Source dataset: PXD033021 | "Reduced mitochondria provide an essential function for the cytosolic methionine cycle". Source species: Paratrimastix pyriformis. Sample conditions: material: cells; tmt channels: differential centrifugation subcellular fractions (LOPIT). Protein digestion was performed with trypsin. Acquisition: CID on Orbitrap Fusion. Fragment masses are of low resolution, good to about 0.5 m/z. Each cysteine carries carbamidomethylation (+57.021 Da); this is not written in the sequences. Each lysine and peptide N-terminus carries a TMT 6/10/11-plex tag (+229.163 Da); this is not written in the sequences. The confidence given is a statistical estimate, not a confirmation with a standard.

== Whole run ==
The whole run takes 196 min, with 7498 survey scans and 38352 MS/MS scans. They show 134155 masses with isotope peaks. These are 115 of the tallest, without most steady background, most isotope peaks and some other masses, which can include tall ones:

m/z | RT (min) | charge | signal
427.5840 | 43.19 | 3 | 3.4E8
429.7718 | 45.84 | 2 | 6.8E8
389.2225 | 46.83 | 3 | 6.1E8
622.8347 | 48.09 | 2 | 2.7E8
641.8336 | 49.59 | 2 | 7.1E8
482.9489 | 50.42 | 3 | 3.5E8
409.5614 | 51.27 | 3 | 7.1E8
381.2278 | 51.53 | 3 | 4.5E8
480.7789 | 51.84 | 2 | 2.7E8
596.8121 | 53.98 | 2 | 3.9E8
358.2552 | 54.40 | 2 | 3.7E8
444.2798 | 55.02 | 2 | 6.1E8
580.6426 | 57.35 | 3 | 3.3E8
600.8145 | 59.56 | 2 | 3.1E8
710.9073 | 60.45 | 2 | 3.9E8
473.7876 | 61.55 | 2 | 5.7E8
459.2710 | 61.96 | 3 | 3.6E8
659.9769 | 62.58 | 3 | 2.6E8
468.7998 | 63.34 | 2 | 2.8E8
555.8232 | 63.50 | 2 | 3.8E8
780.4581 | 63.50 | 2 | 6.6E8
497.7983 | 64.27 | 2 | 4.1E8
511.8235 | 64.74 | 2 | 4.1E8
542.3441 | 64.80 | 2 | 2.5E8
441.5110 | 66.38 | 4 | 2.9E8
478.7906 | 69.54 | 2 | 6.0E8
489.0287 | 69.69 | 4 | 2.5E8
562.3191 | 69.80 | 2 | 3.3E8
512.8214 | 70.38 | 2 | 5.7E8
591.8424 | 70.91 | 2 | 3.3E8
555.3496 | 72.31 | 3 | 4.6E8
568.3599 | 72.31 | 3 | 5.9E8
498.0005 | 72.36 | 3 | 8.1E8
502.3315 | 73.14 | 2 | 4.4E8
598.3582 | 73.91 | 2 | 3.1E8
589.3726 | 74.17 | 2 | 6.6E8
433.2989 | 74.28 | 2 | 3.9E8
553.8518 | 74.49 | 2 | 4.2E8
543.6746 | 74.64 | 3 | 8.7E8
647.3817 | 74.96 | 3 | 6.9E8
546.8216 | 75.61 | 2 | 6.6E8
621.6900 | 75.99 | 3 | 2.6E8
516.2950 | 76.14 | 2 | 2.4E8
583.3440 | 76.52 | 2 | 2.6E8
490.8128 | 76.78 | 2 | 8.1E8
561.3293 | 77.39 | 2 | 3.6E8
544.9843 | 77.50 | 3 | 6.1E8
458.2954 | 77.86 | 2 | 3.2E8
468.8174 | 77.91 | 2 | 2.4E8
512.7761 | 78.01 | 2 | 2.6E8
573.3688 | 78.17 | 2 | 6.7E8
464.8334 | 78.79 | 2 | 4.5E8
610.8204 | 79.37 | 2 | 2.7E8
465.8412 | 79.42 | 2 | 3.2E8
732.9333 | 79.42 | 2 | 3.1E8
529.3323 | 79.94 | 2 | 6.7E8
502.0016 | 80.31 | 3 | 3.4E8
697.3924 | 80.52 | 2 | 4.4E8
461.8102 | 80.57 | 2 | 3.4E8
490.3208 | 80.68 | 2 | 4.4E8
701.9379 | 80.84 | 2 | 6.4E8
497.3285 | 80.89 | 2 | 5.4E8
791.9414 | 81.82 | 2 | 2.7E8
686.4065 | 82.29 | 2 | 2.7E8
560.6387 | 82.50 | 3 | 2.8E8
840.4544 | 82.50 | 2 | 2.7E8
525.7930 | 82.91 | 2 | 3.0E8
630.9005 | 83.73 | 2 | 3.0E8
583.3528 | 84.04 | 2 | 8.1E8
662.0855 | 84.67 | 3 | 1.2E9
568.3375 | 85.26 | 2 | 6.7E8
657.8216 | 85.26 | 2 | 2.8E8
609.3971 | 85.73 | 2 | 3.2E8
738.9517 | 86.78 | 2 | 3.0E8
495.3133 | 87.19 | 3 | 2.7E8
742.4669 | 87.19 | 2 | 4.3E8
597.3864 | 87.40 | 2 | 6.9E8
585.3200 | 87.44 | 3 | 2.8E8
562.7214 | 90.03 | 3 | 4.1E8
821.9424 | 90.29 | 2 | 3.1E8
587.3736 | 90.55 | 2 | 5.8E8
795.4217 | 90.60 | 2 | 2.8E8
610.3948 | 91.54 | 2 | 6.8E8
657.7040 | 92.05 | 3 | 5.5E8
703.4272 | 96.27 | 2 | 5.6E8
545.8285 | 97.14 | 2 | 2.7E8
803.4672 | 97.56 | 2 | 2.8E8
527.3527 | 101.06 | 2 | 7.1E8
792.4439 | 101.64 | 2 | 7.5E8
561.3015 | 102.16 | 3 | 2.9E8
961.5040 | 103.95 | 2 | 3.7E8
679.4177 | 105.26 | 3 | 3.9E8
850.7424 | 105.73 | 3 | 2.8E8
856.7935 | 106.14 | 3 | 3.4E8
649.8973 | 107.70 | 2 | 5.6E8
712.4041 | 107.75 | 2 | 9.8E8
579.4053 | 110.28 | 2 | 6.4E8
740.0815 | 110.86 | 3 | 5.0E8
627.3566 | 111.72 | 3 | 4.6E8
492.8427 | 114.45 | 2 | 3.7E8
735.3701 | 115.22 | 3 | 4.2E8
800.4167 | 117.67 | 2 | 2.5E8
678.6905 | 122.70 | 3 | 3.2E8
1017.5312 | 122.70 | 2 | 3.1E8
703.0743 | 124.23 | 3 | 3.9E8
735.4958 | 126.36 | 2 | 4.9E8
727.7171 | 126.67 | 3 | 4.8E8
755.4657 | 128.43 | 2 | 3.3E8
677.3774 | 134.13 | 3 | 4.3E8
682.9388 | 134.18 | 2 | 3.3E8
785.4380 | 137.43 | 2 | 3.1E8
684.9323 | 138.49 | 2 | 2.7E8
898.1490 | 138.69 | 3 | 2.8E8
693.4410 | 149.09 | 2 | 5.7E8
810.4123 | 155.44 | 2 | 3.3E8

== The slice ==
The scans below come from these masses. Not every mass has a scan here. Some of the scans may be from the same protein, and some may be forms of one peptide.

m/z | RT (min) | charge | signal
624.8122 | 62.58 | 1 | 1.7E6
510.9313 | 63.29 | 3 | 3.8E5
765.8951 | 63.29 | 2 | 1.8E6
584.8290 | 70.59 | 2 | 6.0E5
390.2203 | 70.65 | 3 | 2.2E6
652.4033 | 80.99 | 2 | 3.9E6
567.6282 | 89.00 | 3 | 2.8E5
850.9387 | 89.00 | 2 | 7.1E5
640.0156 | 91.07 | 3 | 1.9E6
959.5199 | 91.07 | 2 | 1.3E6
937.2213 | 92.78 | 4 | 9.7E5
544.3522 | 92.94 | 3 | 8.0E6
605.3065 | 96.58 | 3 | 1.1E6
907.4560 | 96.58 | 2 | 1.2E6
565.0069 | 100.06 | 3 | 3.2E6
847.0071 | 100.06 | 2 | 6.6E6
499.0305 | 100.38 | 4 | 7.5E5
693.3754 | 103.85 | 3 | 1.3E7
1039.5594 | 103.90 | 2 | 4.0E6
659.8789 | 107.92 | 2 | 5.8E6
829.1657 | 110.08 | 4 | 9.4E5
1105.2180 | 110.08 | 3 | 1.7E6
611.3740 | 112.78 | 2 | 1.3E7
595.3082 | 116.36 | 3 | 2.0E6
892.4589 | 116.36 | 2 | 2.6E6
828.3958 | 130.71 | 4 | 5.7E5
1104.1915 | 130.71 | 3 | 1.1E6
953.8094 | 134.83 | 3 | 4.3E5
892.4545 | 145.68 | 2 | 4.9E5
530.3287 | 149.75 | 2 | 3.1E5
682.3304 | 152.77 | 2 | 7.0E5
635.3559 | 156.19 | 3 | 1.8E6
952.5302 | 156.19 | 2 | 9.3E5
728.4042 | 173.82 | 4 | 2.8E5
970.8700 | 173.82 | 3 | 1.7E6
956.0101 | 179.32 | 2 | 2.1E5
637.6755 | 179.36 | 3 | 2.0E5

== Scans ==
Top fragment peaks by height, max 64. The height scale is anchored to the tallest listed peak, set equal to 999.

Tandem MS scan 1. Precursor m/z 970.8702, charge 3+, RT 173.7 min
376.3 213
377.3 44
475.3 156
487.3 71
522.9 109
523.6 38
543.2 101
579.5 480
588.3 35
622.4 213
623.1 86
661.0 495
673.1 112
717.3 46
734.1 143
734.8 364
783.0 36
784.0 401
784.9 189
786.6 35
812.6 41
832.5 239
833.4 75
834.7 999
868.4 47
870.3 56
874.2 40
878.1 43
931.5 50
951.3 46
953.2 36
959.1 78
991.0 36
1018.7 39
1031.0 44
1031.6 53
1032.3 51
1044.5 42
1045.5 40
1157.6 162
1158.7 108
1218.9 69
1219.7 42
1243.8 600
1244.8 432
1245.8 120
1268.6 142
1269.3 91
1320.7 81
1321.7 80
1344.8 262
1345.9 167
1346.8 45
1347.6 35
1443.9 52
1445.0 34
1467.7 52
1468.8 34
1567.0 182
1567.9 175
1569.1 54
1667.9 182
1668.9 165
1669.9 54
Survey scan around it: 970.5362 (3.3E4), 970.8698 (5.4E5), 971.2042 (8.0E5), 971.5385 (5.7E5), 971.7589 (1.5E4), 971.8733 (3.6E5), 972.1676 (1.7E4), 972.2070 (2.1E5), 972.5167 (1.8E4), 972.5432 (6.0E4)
Interpreted peaks: y(1) +K (376.3), y(2) +V (475.3), y(5) +DEI (832.5), y(6) +V (931.5), y(7) +S (1018.7), y(9) +PQ (1243.8), y(10) +T (1344.8), y(10)++ (673.1), y(11) +V (1443.9), b(3) +EAL (543.2), b(8) (1044.5), b(8)++ (522.9), b(9) +I (1157.6), b(9)++ (579.5), b(10) +Y (1320.7), b(10)++ (661.0), b(11) +F (1467.7), b(11)++ (734.8), b(12)++ +V (784.0), b(13) +T (1667.9), b(13)++ (834.7), b(20)++ (1218.9), b(14)-H2O++ (874.2), b(17)-H2O++ (1031.0), y(9)++ or b(4)-H2O (622.4), y(1) M+1 (377.3), y(5) M+1 (833.4), b(9) M+1 (1158.7), y(9) M+1 (1244.8), b(10) M+1 (1321.7), y(10) M+1 (1345.9), y(11) M+1 (1445.0), b(11) M+1 (1468.8), b(13) M+1 (1668.9)
Best hit: EALPAFDAIYFVTPQSVDEIVK - secure, 99%

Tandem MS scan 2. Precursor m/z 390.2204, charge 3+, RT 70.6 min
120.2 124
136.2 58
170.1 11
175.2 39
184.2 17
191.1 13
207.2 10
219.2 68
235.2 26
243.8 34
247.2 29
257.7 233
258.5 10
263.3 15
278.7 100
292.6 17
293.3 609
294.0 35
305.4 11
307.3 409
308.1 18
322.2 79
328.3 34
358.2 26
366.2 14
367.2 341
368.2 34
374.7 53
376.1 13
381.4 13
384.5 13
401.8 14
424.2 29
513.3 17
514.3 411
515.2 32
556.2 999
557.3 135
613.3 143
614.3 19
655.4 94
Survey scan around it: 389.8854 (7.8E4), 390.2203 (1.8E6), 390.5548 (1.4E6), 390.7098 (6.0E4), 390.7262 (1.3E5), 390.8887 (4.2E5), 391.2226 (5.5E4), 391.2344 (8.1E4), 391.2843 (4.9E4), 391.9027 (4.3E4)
Interpreted peaks: y(1) +R (175.2), y(2) +F (322.2), y(4) +YA (556.2), y(4)++ (278.7), y(5) +V (655.4), y(5)++ (328.3), b(1) +H (367.2), b(2) +F (514.3), b(2)++ (257.7), b(3) +V (613.3), b(3)++ (307.3), b(5)++ +YA (424.2), imm F (120.2), imm Y (136.2), b(1) M+1 (368.2), b(2) M+1 (515.2), y(4) M+1 (557.3), b(3) M+1 (614.3)
Best hit: HFVYAFR - secure, 98%

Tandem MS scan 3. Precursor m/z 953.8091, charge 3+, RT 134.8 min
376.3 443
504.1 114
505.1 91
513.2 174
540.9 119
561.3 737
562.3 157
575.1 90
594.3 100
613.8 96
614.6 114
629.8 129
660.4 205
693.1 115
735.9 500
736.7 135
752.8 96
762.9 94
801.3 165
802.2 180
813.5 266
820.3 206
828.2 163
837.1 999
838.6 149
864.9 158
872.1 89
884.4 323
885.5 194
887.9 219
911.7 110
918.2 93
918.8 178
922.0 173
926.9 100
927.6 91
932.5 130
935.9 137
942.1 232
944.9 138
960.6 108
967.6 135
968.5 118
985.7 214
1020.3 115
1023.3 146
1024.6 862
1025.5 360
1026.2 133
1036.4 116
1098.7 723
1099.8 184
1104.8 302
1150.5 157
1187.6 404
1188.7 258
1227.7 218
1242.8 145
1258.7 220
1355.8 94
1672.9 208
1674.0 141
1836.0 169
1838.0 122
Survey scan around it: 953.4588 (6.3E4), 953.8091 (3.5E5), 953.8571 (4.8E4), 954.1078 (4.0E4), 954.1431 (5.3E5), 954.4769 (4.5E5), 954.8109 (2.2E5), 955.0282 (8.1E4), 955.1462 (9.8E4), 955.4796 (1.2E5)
Interpreted peaks: y(1) +K (376.3), y(3) +GQ (561.3), y(4) +V (660.4), y(7) +GM[+15.9949]C (1024.6), y(8) +Y (1187.6), y(8)++ (594.3), y(9) +A (1258.7), y(9)++ (629.8), y(11)++ +DM (752.8), b(5) (813.5), b(6) +A (884.4), b(7) +T (985.7), b(8) +L (1098.7), b(9) +E (1227.7), b(9)++ (614.6), b(10) +Q (1355.8), b(11)++ +D (735.9), b(12)++ +M (801.3), b(13) +A (1672.9), b(13)++ (837.1), b(14) +Y (1836.0), b(14)++ (918.8), b(18)++ (1150.5), b(13)-H2O++ (828.2), y(6) or b(7)-H2O (967.6), b(20)++ or y(20)-H2O++ (1242.8), y(3) M+1 (562.3), b(6) M+1 (885.5), y(7) M+1 (1025.5), b(8) M+1 (1099.8), y(8) M+1 (1188.7), b(13) M+1 (1674.0)
Best hit: QLNDIATLEQDMAYGM[+15.9949]CVGQK - secure, 99%

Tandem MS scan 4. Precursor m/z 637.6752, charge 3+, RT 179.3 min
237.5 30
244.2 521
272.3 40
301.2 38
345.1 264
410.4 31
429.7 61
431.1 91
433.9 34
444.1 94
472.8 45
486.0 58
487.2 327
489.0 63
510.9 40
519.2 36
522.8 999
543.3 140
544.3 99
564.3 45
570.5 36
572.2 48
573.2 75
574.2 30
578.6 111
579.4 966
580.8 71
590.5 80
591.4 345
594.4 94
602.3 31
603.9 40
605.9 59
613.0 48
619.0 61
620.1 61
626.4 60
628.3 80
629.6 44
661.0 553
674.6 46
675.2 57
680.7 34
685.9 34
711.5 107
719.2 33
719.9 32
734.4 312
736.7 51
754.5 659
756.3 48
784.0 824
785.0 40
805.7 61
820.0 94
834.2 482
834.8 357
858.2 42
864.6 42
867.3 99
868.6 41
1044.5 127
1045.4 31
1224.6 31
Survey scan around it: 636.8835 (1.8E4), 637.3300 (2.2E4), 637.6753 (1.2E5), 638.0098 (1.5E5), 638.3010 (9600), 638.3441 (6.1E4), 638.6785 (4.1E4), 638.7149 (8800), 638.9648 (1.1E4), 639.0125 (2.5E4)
Compared with scan 1, the neutral mass is about 999.58 Da lighter. The peaks in common include that scan's b(3), b(8), b(8)++, b(9)++, b(10)++, b(11)++, b(12)++ and b(13)++. Shifted by that mass: that scan's y(9) to 244.2 (y(2) here), y(10) to 345.1 (y(3) here), y(11) to 444.1 (y(4) here).
Interpreted peaks: y(2) +PQ (244.2), y(3) +T (345.1), y(4) +V (444.1), y(5) +F (591.4), y(6) +Y (754.5), y(7) +I (867.3), b(3) +EAL (543.3), b(5) +PA (711.5), b(7)++ +FD (487.2), b(8) +A (1044.5), b(8)++ (522.8), b(9)++ +I (579.4), b(10)++ +Y (661.0), b(11)++ +F (734.4), b(12)++ +V (784.0), b(13)++ +T (834.2), b(8) M+1 (1045.4)
Best hit: EALPAFDAIYFVTPQ - secure, 99%

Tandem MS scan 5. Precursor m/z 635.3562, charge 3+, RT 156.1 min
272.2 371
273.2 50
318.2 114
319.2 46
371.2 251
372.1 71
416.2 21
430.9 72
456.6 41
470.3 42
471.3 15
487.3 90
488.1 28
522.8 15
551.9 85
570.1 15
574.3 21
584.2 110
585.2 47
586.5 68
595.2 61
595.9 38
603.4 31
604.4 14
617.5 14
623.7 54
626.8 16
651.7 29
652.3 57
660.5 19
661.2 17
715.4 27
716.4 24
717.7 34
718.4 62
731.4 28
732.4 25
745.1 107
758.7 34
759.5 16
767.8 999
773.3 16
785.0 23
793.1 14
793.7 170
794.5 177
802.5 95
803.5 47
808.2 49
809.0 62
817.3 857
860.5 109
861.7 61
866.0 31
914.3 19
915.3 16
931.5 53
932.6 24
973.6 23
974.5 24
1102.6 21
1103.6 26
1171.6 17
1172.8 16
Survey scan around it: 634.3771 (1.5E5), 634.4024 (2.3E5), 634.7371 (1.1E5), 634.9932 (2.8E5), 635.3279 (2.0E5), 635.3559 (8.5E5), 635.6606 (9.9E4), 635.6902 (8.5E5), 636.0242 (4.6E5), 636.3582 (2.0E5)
Interpreted peaks: y(2) +PR (272.2), y(3) +V (371.2), y(4) +V (470.3), y(5) +N (584.2), y(6) +M (715.4), y(7) +S (802.5), y(8) +E (931.5), b(3) +LLF (603.4), b(4) +Q (731.4), b(5) +E (860.5), b(6) +L (973.6), b(6)++ (487.3), b(7) +E (1102.6), b(7)++ (551.9), b(11)++ (767.8), b(12)++ +V (817.3), y(3) M+1 (372.1), y(4) M+1 (471.3), y(5) M+1 (585.2), b(3) M+1 (604.4), y(7) M+1 (803.5), b(5) M+1 (861.7), y(8) M+1 (932.6)
Best hit: LLFQELESMNVVPR - secure, 99%

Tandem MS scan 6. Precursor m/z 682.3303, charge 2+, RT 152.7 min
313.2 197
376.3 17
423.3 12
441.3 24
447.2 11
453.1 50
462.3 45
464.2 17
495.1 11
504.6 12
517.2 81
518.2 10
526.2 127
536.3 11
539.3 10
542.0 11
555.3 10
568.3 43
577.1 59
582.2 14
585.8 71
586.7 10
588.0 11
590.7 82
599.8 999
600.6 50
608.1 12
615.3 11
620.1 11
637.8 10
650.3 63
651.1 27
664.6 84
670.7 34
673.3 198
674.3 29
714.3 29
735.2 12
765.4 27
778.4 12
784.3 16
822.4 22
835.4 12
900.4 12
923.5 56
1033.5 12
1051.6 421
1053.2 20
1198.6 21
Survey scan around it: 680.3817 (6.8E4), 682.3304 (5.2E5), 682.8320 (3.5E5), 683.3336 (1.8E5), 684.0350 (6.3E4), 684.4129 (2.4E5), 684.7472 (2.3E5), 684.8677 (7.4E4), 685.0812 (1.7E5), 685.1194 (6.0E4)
Interpreted peaks: y(2) +FF (313.2), y(3) +Q (441.3), y(6) +DGT (714.3), b(3) +AYW (650.3), b(4) +D (765.4), b(5) +G (822.4), b(6) +T (923.5), b(7) +Q (1051.6), b(8) +F (1198.6), precursor-H2O++ (673.3), b(3) M+1 (651.1)
Best hit: AYWDGTQFF - secure, 99%

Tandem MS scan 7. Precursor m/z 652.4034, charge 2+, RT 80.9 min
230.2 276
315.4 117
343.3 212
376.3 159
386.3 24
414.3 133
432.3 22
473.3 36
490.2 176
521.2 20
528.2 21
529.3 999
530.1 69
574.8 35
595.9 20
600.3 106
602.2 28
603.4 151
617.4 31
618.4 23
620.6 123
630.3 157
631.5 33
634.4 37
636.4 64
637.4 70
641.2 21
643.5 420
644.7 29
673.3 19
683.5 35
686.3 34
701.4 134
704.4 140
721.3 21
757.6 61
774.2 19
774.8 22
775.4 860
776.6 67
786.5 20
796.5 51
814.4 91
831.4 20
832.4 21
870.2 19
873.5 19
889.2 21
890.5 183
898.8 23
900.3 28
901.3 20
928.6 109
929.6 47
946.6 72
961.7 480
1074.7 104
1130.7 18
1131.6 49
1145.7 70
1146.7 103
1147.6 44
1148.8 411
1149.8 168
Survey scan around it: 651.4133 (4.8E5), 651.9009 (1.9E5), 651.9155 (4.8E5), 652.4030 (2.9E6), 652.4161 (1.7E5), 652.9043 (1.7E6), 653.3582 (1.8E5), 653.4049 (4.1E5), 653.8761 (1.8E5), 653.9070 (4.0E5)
Interpreted peaks: y(1) +K (376.3), y(2) +N (490.2), y(3) +L (603.4), y(4) +T (704.4), y(5) +A (775.4), y(6) +D (890.5), y(7) +A (961.7), b(1) +I (343.3), b(2) +A (414.3), b(3) +D (529.3), b(4) +A (600.3), b(5) +T (701.4), b(6) +L (814.4), b(7) +N (928.6), y(2)-NH3 (473.3), y(6)-NH3 (873.5), b(5)-H2O (683.5), b(6)-H2O (796.5), a(1) (315.4), a(2) (386.3), a(6) (786.5), precursor-H2O++ (643.5), b(3) M+1 (530.1), y(5) M+1 (776.6), b(7) M+1 (929.6)
Best hit: IADATLNK - secure, 99%

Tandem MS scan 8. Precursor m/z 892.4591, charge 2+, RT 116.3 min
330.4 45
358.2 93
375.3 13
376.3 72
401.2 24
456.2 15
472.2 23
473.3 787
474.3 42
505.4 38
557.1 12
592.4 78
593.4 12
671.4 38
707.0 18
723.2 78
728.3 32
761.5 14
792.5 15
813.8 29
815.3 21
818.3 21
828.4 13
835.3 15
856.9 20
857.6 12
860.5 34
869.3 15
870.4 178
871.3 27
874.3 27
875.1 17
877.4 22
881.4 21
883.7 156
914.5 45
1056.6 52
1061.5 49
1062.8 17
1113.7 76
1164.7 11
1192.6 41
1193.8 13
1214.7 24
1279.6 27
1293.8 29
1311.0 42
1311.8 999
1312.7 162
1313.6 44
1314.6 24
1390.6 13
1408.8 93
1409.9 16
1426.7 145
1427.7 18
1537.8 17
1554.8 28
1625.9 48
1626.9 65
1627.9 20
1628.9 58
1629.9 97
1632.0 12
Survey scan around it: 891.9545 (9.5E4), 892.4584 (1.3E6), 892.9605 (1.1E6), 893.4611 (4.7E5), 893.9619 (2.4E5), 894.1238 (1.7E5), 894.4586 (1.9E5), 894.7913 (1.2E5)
Interpreted peaks: y(1) +K (376.3), y(2) +E (505.4), y(3) +S (592.4), y(5) +FM (870.4), y(6) +W (1056.6), y(7) +G (1113.7), y(8) +T (1214.7), y(9) +P (1311.8), y(10) +D (1426.7), b(1) +Q (358.2), b(2) +D (473.3), b(4) +PT (671.4), b(5) +G (728.3), b(6) +W (914.5), b(7) +F (1061.5), b(8) +M (1192.6), b(9) +S (1279.6), y(9)-H2O (1293.8), b(2)-NH3 (456.2), b(10)-H2O (1390.6), a(1) (330.4), b(10) or y(10)-H2O (1408.8), precursor-H2O++ (883.7), b(2) M+1 (474.3), y(3) M+1 (593.4), y(5) M+1 (871.3), b(8) M+1 (1193.8), y(9) M+1 (1312.7), y(10) M+1 (1427.7)
Best hit: QDPTGWFMSEK - secure, 99%

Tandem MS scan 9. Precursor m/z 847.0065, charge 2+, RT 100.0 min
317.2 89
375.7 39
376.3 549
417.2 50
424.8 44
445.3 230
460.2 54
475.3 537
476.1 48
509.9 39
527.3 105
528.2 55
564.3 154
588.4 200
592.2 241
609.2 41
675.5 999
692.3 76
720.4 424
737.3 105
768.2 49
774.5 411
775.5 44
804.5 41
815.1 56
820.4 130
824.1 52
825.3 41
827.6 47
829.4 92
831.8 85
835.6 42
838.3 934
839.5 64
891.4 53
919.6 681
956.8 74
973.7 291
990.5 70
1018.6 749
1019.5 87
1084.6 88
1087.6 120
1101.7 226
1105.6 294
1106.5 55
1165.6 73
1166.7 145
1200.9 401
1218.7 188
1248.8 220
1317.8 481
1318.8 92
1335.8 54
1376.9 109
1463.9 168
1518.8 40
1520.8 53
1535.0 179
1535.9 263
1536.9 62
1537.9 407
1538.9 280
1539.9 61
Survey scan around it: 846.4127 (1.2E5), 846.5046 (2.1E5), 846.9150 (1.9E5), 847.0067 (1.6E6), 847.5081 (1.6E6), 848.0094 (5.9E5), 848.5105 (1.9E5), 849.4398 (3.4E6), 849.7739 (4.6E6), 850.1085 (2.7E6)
Interpreted peaks: y(1) +K (376.3), y(2) +V (475.3), y(3) +I (588.4), y(4) +S (675.5), y(5) +V (774.5), y(7) +QA (973.7), y(8) +Q (1101.7), y(9) +F (1248.8), y(10) +Q (1376.9), b(1) +S (317.2), b(2) +Q (445.3), b(3) +F (592.2), b(4) +Q (720.4), b(6) +QA (919.6), b(7) +V (1018.6), b(8) +S (1105.6), b(9) +I (1218.7), b(10) +V (1317.8), y(6)-H2O (827.6), y(7)-NH3 (956.8), y(8)-NH3 (1084.6), b(8)-H2O (1087.6), a(2) (417.2), a(3) (564.3), a(4) (692.3), a(7) (990.5), precursor-H2O++ (838.3), y(2) M+1 (476.1), y(5) M+1 (775.5), b(7) M+1 (1019.5), b(8) M+1 (1106.5), b(10) M+1 (1318.8)
Best hit: SQFQQAVSIVK - secure, 99%

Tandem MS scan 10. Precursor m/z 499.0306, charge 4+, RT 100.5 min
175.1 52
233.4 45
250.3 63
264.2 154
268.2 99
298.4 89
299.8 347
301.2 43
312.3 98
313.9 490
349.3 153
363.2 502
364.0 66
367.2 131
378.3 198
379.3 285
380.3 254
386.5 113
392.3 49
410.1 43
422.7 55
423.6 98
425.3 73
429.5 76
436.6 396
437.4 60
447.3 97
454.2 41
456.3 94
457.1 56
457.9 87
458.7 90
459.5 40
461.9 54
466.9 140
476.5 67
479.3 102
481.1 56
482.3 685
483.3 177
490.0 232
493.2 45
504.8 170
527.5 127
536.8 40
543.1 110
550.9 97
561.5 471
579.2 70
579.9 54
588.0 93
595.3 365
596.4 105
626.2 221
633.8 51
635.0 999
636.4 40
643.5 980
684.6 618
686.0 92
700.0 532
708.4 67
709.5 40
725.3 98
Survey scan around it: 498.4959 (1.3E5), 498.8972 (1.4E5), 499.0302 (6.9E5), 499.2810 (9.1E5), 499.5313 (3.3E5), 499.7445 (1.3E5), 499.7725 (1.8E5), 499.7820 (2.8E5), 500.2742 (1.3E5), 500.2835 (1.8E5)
Interpreted peaks: y(1) +R (175.1), y(3) +IH (425.3), y(4) +G (482.3), y(5) +L (595.3), y(5)++ (298.4), y(6) +I (708.4), y(8)++ +GQ (447.3), y(9)++ +N[+0.9840] (504.8), y(10)++ +L (561.5), y(11)++ +F (635.0), y(12)++ +V (684.6), b(1) +H (367.2), b(2)++ +C (264.2), b(3)++ +V (313.9), b(4) +V (725.3), b(4)++ (363.2), b(5)++ +F (436.6), b(6)++ +L (493.2), b(7)++ +N[+0.9840] (550.9), b(9)++ +GQ (643.5), b(10)++ +I (700.0), y(4) M+1 (483.3), y(5) M+1 (596.4), y(6) M+1 (709.5)
Best hit: HCVVFLN[+0.9840]GQILGIHR - secure, 98%

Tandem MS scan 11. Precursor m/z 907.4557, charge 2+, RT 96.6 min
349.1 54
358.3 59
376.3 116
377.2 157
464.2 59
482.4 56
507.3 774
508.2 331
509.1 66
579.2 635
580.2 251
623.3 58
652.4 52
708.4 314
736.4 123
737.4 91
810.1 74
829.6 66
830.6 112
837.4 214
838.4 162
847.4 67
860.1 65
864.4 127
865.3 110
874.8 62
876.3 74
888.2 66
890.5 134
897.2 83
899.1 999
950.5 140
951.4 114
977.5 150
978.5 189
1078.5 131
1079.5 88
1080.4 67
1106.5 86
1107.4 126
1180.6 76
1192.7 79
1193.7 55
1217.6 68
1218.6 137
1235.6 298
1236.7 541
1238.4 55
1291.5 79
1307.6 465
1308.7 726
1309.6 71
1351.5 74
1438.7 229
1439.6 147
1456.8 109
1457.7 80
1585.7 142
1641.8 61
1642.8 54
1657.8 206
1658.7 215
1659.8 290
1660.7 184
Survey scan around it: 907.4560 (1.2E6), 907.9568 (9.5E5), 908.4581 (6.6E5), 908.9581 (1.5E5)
Interpreted peaks: y(1) +K (376.3), y(2) +M (507.3), y(4) +ND (736.4), y(5) +Q (864.4), y(6) +L (977.5), y(7) +E (1106.5), y(8) +E (1235.6), b(1) +F (377.2), b(2) +S (464.2), b(3) +D (579.2), b(4) +E (708.4), b(5) +E (837.4), b(6) +L (950.5), b(7) +Q (1078.5), b(8) +N (1192.7), b(9) +D (1307.6), b(10) +M (1438.7), y(1)-H2O (358.3), y(5)-NH3 (847.4), y(8)-H2O (1217.6), y(8)-NH3 (1218.6), a(1) (349.1), y(2) M+1 (508.2), b(3) M+1 (580.2), b(7) M+1 (1079.5), b(8) M+1 (1193.7), b(10) M+1 (1439.6)
Best hit: FSDEELQNDMK - secure, 99%

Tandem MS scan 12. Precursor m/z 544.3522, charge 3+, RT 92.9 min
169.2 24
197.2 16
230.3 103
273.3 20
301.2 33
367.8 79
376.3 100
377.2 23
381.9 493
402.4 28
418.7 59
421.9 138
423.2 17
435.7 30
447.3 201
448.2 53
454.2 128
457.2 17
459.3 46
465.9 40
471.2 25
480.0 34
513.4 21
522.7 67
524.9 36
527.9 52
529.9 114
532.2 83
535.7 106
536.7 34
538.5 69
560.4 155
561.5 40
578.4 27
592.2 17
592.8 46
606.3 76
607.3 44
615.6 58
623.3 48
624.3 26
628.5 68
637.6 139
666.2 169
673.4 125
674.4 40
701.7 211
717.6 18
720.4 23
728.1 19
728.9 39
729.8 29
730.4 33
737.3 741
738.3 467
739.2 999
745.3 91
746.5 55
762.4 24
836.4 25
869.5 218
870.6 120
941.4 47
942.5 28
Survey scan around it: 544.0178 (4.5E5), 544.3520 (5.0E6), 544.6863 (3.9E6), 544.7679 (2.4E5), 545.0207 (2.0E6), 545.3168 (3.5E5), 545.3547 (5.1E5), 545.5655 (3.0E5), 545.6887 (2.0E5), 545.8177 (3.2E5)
Interpreted peaks: y(1) +K (376.3), y(2) +A (447.3), y(3) +L (560.4), y(4) +L (673.4), y(6) +PV (869.5), y(7)++ +R (513.4), y(9)++ +GF (615.6), y(10)++ +T (666.2), b(1) +A (301.2), b(2) +T (402.4), b(3) +G (459.3), b(3)++ (230.3), b(4) +F (606.3), b(5) +R (762.4), b(5)++ (381.9), b(7)++ +PV (480.0), b(9)++ +LL (592.8), b(10)++ +A (628.5), y(1) M+1 (377.2), y(2) M+1 (448.2), y(3) M+1 (561.5), y(4) M+1 (674.4), y(6) M+1 (870.6)
Best hit: ATGFRPVLLAK - secure, 99%

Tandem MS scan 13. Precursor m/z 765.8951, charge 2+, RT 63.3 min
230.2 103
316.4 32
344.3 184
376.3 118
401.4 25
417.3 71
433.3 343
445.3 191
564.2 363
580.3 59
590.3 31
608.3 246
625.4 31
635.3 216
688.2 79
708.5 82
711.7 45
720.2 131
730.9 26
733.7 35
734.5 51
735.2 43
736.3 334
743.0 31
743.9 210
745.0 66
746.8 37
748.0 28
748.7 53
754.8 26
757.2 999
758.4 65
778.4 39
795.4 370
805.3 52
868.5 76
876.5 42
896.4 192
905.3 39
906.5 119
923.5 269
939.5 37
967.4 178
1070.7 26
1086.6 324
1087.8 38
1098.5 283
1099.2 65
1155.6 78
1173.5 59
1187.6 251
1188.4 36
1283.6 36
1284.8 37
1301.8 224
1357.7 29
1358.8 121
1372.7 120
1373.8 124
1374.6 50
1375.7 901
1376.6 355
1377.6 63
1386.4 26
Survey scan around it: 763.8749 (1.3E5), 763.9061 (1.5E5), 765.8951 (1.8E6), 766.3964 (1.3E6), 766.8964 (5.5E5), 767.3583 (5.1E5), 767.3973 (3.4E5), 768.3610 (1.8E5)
Interpreted peaks: y(1) +K (376.3), y(2) +G (433.3), y(3) +M (564.2), y(4) +A (635.3), y(5) +C (795.4), y(6) +Q (923.5), y(7) +Y (1086.6), y(8) +T (1187.6), b(1) +N (344.3), b(2) +T (445.3), b(3) +Y (608.3), b(4) +Q (736.3), b(5) +C (896.4), b(6) +A (967.4), b(7) +M (1098.5), b(8) +G (1155.6), y(5)-NH3 (778.4), y(6)-NH3 (906.5), b(3)-H2O (590.3), a(2) (417.3), a(3) (580.3), a(4) (708.5), a(5) (868.5), a(6) (939.5), precursor-H2O++ (757.2), y(8) M+1 (1188.4)
Best hit: NTYQCAMGK - secure, 99%

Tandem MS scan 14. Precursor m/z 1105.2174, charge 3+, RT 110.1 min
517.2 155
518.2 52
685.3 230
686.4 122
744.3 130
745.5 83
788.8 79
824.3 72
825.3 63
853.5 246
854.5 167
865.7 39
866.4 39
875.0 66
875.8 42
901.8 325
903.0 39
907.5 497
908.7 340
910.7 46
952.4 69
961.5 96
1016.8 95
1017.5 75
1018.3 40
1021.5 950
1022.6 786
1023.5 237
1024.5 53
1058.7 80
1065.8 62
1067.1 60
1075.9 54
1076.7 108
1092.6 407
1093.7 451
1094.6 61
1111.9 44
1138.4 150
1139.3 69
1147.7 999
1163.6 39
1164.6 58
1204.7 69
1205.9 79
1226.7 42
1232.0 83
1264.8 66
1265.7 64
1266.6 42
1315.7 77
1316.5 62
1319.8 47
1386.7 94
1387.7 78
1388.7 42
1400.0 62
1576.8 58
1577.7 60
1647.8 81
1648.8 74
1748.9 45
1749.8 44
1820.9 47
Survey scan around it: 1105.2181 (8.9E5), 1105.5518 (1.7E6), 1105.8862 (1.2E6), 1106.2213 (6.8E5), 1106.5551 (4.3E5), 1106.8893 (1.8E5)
Interpreted peaks: y(5) (517.2), y(7) +PA (685.3), y(9) +PA (853.5), y(11) +PA (1021.5), y(12) +A (1092.6), y(13) +A (1163.6), b(5) (744.3), b(6) +Y (907.5), b(9) +PSL (1204.7), b(10) +D (1319.8), b(13) +EGA (1576.8), b(14) +A (1647.8), b(15) +T (1748.9), b(17)++ +AT (961.5), b(19)++ +ET (1075.9), b(18)-H2O++ (1016.8), b(19)-H2O++ (1067.1), y(5) M+1 (518.2), y(7) M+1 (686.4), y(9) M+1 (854.5), y(11) M+1 (1022.6), b(13) M+1 (1577.7), b(15) M+1 (1749.8)
Best hit: LSDAQYPSLDEGAATATETAAPAPAPAPSTGR - probable, 90%

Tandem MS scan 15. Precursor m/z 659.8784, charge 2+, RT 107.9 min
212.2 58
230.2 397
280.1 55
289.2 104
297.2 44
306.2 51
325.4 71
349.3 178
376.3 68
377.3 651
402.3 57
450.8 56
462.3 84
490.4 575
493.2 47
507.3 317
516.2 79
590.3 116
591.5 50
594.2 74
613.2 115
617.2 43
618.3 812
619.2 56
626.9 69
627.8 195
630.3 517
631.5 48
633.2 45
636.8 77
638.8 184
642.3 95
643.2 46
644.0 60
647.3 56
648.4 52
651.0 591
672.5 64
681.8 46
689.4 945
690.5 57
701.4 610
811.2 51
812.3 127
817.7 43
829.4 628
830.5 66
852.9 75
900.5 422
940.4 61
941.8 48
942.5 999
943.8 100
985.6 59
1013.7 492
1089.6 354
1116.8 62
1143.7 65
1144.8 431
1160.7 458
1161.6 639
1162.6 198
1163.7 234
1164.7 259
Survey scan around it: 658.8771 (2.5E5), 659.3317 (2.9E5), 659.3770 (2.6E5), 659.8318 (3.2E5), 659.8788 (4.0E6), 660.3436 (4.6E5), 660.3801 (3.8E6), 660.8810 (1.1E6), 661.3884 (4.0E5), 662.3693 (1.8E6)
Interpreted peaks: y(2) +MR (306.2), y(5) +PNI (630.3), y(6) +A (701.4), y(7) +Q (829.4), y(8) +L (942.5), b(1) +F (377.3), b(2) +L (490.4), b(3) +Q (618.3), b(4) +A (689.4), b(6) +PN (900.5), b(7) +I (1013.7), b(8) +M (1144.8), y(2)-NH3 (289.2), y(3)-NH3 (402.3), y(5)-NH3 (613.2), y(7)-NH3 (812.3), b(4)-NH3 (672.5), a(1) (349.3), a(2) (462.3), a(3) (590.3), a(7) (985.6), precursor-H2O++ (651.0), b(3) M+1 (619.2), y(5) M+1 (631.5), b(4) M+1 (690.5), y(7) M+1 (830.5)
Best hit: FLQAPNIMR - secure, 99%

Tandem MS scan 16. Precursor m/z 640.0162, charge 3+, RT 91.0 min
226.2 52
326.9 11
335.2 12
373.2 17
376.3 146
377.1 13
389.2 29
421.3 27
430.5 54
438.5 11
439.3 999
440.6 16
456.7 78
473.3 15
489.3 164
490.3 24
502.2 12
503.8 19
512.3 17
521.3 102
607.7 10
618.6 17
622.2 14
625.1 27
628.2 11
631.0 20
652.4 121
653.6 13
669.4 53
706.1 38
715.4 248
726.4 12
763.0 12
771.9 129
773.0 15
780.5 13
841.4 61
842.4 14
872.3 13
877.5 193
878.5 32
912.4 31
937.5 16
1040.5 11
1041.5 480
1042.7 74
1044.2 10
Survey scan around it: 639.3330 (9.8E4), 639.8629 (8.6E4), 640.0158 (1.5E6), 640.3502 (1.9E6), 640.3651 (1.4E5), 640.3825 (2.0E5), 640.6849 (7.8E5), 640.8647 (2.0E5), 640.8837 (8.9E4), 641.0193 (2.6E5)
Interpreted peaks: y(1) +K (376.3), y(2) +L (489.3), y(3) +Y (652.4), y(5) +PQ (877.5), y(5)++ (439.3), b(4) (669.4), b(6) +GD (841.4), b(6)++ (421.3), b(7) +A (912.4), b(7)++ (456.7), b(8) +E (1041.5), b(8)++ (521.3), b(11)++ +PQY (715.4), b(12)++ or y(12)-H2O++ (771.9), y(1) M+1 (377.1), y(2) M+1 (490.3), y(3) M+1 (653.6), b(6) M+1 (842.4), y(5) M+1 (878.5), b(8) M+1 (1042.7)
Best hit: QDPVGDAEPQYLK - secure, 99%

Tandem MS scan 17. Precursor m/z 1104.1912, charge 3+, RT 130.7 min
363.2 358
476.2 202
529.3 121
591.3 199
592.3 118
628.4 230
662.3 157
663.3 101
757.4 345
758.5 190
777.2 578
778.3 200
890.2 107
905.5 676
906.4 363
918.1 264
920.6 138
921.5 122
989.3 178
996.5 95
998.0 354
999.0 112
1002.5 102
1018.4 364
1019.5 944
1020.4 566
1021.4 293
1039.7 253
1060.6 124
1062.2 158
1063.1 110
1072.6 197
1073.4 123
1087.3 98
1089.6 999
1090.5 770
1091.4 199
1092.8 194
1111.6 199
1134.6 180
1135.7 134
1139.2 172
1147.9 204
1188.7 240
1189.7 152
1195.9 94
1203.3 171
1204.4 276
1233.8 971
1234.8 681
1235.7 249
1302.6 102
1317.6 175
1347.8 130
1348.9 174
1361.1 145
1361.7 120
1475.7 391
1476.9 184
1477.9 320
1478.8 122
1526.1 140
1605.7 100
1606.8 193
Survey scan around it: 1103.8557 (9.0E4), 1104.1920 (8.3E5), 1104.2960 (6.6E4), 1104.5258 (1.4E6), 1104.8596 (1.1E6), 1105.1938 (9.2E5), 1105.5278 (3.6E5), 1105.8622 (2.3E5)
Interpreted peaks: y(3) +TSR (363.2), y(4) +I (476.2), y(5) +D (591.3), y(6) +A (662.3), y(7) +D (777.2), y(8) +Q (905.5), y(9) +L (1018.4), y(10) +A (1089.6), y(11) +V (1188.7), y(12) +E (1317.6), y(16)++ (918.1), y(18)++ +NE (1039.7), b(3) +EGL (529.3), b(4) +V (628.4), b(5) +E (757.4), b(6) +Y (920.6), b(7) +V (1019.5), b(8) +D (1134.6), b(9) +V (1233.8), b(10) +N (1347.8), b(12) +EE (1605.7), b(16)++ (1062.2), b(17)++ +V (1111.6), b(22)++ (1361.1), y(10)-NH3 (1072.6), b(5) M+1 (758.5), y(7) M+1 (778.3), y(8) M+1 (906.4), b(7) M+1 (1020.4), y(10)-NH3 M+1 (1073.4), y(10) M+1 (1090.5), b(8) M+1 (1135.7), y(11) M+1 (1189.7), b(9) M+1 (1234.8)
Best hit: EGLVEYVDVNEENNCEVALQDADITSR - secure, 99%

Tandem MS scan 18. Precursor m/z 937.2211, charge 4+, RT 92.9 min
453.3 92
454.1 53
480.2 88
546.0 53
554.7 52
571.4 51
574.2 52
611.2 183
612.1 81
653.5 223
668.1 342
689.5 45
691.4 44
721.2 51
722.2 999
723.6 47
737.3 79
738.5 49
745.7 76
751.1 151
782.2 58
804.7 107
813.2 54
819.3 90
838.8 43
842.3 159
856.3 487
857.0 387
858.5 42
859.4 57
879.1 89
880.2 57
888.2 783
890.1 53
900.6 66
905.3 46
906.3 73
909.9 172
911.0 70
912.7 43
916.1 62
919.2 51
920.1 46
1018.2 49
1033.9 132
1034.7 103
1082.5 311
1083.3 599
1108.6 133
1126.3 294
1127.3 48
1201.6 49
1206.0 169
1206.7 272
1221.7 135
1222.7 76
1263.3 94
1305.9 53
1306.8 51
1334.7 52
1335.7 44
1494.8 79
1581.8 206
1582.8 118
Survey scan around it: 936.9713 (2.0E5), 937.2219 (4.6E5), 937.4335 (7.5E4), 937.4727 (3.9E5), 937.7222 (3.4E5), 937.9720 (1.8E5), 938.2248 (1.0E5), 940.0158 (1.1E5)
Interpreted peaks: y(7) (737.3), y(10) +PNK (1305.9), y(10)++ (653.5), y(14)++ (856.3), y(17)++ +PEE (1033.9), y(18)++ +P (1082.5), y(18)+++ (722.2), y(19)++ +S (1126.3), y(20)++ +C (1206.0), y(20)+++ (804.7), y(21)+++ +I (842.3), b(2) +SY (480.2), b(4) +PN (691.4), b(5) +Q (819.3), b(6) +S (906.3), b(8) +SD (1108.6), b(9) +I (1221.7), b(10) +I (1334.7), b(10)++ (668.1), b(11) +C (1494.8), b(12) +S (1581.8), y(7) M+1 (738.5), b(9) M+1 (1222.7), y(10) M+1 (1306.8), b(10) M+1 (1335.7), b(12) M+1 (1582.8)
Best hit: SYPNQSSDIICSPPEEPPPDPNKPAPAEPR selected as M+1 - probable, 90%

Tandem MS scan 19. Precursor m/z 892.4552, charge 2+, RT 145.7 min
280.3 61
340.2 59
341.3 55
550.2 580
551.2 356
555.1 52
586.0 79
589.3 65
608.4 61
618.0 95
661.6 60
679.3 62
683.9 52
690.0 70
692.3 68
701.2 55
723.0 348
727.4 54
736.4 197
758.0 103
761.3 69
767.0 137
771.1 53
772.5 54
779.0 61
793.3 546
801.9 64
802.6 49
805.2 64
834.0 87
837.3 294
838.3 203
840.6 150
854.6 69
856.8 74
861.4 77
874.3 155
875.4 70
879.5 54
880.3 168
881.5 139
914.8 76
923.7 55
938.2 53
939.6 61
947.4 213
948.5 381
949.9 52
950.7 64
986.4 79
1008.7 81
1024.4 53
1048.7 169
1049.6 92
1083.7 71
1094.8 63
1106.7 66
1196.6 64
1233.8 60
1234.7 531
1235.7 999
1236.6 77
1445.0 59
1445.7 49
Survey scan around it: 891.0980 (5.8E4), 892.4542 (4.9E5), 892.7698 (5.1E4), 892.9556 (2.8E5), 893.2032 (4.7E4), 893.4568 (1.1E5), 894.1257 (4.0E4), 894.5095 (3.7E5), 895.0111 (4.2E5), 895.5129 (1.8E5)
Interpreted peaks: y(3) +SAY (340.2), y(5) +PL (550.2), y(6) +E (679.3), y(7) +G (736.4), y(8) +T (837.3), b(3) +DML (589.3), b(7) (947.4), b(8) +T (1048.7), b(10) +GE (1234.7), y(8) M+1 (838.3), b(8) M+1 (1049.6)
Best hit: DMLTSGITGEPLSAY - secure, 99%

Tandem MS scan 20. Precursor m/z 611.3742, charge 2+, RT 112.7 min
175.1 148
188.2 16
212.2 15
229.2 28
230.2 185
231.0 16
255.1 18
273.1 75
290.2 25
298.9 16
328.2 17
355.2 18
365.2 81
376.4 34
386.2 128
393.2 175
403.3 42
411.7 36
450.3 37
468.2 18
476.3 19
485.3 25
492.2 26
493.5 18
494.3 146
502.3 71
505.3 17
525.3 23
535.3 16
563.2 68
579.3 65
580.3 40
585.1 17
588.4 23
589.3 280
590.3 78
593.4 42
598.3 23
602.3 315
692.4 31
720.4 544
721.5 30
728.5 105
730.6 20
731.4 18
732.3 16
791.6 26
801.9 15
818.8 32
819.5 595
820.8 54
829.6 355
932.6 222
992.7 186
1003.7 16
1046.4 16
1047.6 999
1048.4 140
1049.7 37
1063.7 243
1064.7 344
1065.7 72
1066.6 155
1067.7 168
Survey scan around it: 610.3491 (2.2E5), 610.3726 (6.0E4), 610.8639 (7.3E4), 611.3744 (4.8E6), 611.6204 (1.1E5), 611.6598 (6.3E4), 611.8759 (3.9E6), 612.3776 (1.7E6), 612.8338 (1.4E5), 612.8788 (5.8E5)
Interpreted peaks: y(1) +R (175.1), y(2) +D (290.2), y(3) +L (403.3), y(4) +V (502.3), y(6) +LL (728.5), y(7) +T (829.6), b(1) +Y (393.2), b(2) +T (494.3), b(4) +LL (720.4), b(5) +V (819.5), b(6) +L (932.6), b(7) +D (1047.6), y(2)-NH3 (273.1), y(3)-NH3 (386.2), y(4)-NH3 (485.3), y(5)-NH3 (598.3), b(2)-H2O (476.3), b(3)-H2O (589.3), a(1) (365.2), a(3) (579.3), a(4) (692.4), a(5) (791.6), precursor-H2O++ (602.3), b(3)-H2O M+1 (590.3), b(4) M+1 (721.5), b(7) M+1 (1048.4)
Best hit: YTLLVLDR - secure, 99%

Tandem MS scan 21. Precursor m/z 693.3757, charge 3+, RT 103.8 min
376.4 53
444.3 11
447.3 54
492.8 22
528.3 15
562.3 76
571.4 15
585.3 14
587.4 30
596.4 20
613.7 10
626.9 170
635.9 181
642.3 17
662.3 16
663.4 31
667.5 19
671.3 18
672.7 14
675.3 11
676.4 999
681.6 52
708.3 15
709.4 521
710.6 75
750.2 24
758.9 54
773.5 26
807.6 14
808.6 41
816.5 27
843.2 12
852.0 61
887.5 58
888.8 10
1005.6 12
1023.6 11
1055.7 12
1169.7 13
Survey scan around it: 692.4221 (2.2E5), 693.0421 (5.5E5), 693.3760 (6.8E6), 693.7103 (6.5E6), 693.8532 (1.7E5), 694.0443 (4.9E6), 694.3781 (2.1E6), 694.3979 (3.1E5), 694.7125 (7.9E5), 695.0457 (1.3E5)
Interpreted peaks: y(1) +K (376.4), y(2) +A (447.3), y(3) +D (562.3), y(4) +F (709.4), y(5) +V (808.6), y(7) +NT (1023.6), b(5) (773.5), b(6) +N (887.5), b(7)++ +P (492.8), b(9) +AN (1169.7), b(10)++ +T (635.9), b(12)++ +VF (758.9), b(13)++ +D (816.5), b(14)++ +A (852.0), y(9)-H2O++ (587.4), b(10)-H2O++ (626.9), b(11)-H2O++ (676.4), b(12)-H2O++ (750.2)
Best hit: NQVAMNPANTVFDAK - secure, 99%

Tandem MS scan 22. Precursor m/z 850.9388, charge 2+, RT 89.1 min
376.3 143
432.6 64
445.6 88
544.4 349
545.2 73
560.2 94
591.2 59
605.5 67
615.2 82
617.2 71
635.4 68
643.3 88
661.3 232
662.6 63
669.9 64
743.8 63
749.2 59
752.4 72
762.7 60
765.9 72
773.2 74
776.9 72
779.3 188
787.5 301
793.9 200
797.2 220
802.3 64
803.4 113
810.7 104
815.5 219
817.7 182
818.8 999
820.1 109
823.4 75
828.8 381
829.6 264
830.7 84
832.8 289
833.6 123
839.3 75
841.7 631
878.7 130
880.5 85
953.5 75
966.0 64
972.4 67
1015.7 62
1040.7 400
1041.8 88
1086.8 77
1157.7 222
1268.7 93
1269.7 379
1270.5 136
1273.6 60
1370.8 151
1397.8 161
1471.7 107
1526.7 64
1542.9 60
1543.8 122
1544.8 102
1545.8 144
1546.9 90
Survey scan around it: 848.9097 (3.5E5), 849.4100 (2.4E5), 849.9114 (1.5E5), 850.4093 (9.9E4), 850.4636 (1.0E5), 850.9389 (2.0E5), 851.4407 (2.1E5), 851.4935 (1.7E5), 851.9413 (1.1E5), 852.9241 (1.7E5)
Interpreted peaks: y(5) (605.5), y(6) +F (752.4), y(7) +A (823.4), y(11) (1269.7), y(11)++ (635.4), y(12) +T (1370.8), b(10) (1268.7), b(11) +E (1397.8), precursor-H2O++ (841.7), y(11) M+1 (1270.5)
Best hit: TTPSYVAFTAEER - secure, 99%

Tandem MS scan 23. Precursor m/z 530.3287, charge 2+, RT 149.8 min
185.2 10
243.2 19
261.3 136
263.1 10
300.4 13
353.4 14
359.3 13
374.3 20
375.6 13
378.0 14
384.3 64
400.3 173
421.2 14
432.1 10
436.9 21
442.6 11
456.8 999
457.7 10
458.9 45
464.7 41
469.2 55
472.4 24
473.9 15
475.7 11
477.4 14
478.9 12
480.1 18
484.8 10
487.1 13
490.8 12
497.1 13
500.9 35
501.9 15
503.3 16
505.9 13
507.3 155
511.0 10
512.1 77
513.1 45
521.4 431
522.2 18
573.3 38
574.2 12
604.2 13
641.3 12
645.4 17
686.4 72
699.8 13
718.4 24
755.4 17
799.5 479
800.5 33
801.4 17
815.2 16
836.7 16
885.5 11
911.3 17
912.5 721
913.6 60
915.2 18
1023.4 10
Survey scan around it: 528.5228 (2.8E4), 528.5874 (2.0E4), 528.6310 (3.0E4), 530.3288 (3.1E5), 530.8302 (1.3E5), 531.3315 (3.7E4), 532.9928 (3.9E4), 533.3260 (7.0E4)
Interpreted peaks: no assignments
Best hit: no confident match

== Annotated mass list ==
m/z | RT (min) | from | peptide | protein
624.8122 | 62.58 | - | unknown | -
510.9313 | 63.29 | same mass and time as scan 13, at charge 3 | NTYQCAMGK | DNA-directed RNA polymerase subunit beta (A0ABQ8USS4)
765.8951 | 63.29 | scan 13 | NTYQCAMGK | DNA-directed RNA polymerase subunit beta (A0ABQ8USS4)
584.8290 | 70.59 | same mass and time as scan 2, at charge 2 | HFVYAFR | DNA-directed RNA polymerase subunit beta (A0ABQ8USS4)
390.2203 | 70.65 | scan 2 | HFVYAFR | DNA-directed RNA polymerase subunit beta (A0ABQ8USS4)
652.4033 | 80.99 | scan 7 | IADATLNK | DNA-directed RNA polymerase subunit beta (A0ABQ8USS4)
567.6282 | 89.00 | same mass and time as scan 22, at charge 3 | TTPSYVAFTAEER | Uncharacterized protein (A0ABQ8UW42)
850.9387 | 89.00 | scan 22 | TTPSYVAFTAEER | Uncharacterized protein (A0ABQ8UW42)
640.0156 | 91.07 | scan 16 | QDPVGDAEPQYLK | DNA-directed RNA polymerase subunit beta (A0ABQ8USS4)
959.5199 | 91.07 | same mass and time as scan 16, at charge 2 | QDPVGDAEPQYLK | DNA-directed RNA polymerase subunit beta (A0ABQ8USS4)
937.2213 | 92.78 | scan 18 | SYPNQSSDIICSPPEEPPPDPNKPAPAEPR selected as M+1 | DNA-directed RNA polymerase subunit beta (A0ABQ8USS4)
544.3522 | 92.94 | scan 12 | ATGFRPVLLAK | DNA ligase (A0ABQ8U7K5)
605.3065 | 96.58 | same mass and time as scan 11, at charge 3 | FSDEELQNDMK | Uncharacterized protein (A0ABQ8UW42)
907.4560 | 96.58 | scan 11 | FSDEELQNDMK | Uncharacterized protein (A0ABQ8UW42)
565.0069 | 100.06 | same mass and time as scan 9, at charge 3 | SQFQQAVSIVK | DNA ligase (A0ABQ8U7K5)
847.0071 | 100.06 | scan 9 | SQFQQAVSIVK | DNA ligase (A0ABQ8U7K5)
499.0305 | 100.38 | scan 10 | HCVVFLN[+0.9840]GQILGIHR | DNA-directed RNA polymerase subunit beta (A0ABQ8USS4)
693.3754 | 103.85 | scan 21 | NQVAMNPANTVFDAK | Uncharacterized protein (A0ABQ8UW42)
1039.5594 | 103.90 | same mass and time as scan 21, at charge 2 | NQVAMNPANTVFDAK | Uncharacterized protein (A0ABQ8UW42)
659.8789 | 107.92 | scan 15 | FLQAPNIMR | Uncharacterized protein (A0ABQ8UW42)
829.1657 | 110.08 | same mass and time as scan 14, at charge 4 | LSDAQYPSLDEGAATATETAAPAPAPAPSTGR | Uncharacterized protein (A0ABQ8UW42)
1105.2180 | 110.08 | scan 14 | LSDAQYPSLDEGAATATETAAPAPAPAPSTGR | Uncharacterized protein (A0ABQ8UW42)
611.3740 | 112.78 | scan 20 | YTLLVLDR | Uncharacterized protein (A0ABQ8UW42)
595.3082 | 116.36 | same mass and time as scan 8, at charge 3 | QDPTGWFMSEK | DNA ligase (A0ABQ8U7K5)
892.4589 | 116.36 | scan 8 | QDPTGWFMSEK | DNA ligase (A0ABQ8U7K5)
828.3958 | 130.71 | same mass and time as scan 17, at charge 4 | EGLVEYVDVNEENNCEVALQDADITSR | DNA-directed RNA polymerase subunit beta (A0ABQ8USS4)
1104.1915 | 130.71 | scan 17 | EGLVEYVDVNEENNCEVALQDADITSR | DNA-directed RNA polymerase subunit beta (A0ABQ8USS4)
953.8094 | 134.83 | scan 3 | QLNDIATLEQDMAYGM[+15.9949]CVGQK | Uncharacterized protein (A0ABQ8UW42)
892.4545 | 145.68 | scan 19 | DMLTSGITGEPLSAY | DNA-directed RNA polymerase subunit beta (A0ABQ8USS4)
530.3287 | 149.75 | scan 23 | unknown | -
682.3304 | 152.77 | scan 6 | AYWDGTQFF | DNA ligase (A0ABQ8U7K5)
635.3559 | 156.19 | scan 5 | LLFQELESMNVVPR | DNA-directed RNA polymerase subunit beta (A0ABQ8USS4)
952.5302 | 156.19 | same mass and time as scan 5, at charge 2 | LLFQELESMNVVPR | DNA-directed RNA polymerase subunit beta (A0ABQ8USS4)
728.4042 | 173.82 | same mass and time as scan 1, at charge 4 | EALPAFDAIYFVTPQSVDEIVK | Uncharacterized protein (A0ABQ8UW42)
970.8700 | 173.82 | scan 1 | EALPAFDAIYFVTPQSVDEIVK | Uncharacterized protein (A0ABQ8UW42)
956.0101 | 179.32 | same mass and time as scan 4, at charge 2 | EALPAFDAIYFVTPQ | Uncharacterized protein (A0ABQ8UW42)
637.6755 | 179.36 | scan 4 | EALPAFDAIYFVTPQ | Uncharacterized protein (A0ABQ8UW42)

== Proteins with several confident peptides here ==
- Scans 1, 3, 4, 11, 14, 15, 20, 21 and 22: 9 peptides of Uncharacterized protein (PAPYR_829, A0ABQ8UW42). These scans cover residues 122-143, 296-303, 436-456, 467-475, 571-602, 721-733, 741-755 and 762-772 of its 898 residues.
- Scans 2, 5, 7, 10, 13, 16, 17, 18 and 19: 9 peptides of DNA-directed RNA polymerase subunit beta (PAPYR_2188, A0ABQ8USS4). These scans cover residues 21-33, 393-400, 524-538, 542-548, 615-641, 671-679, 769-798, 976-990 and 1101-1114 of its 1120 residues.
- Scans 6, 8, 9 and 12: 4 peptides of DNA ligase (PAPYR_9787, A0ABQ8U7K5). These scans cover residues 71-81, 87-97, 103-111 and 142-152 of its 336 residues.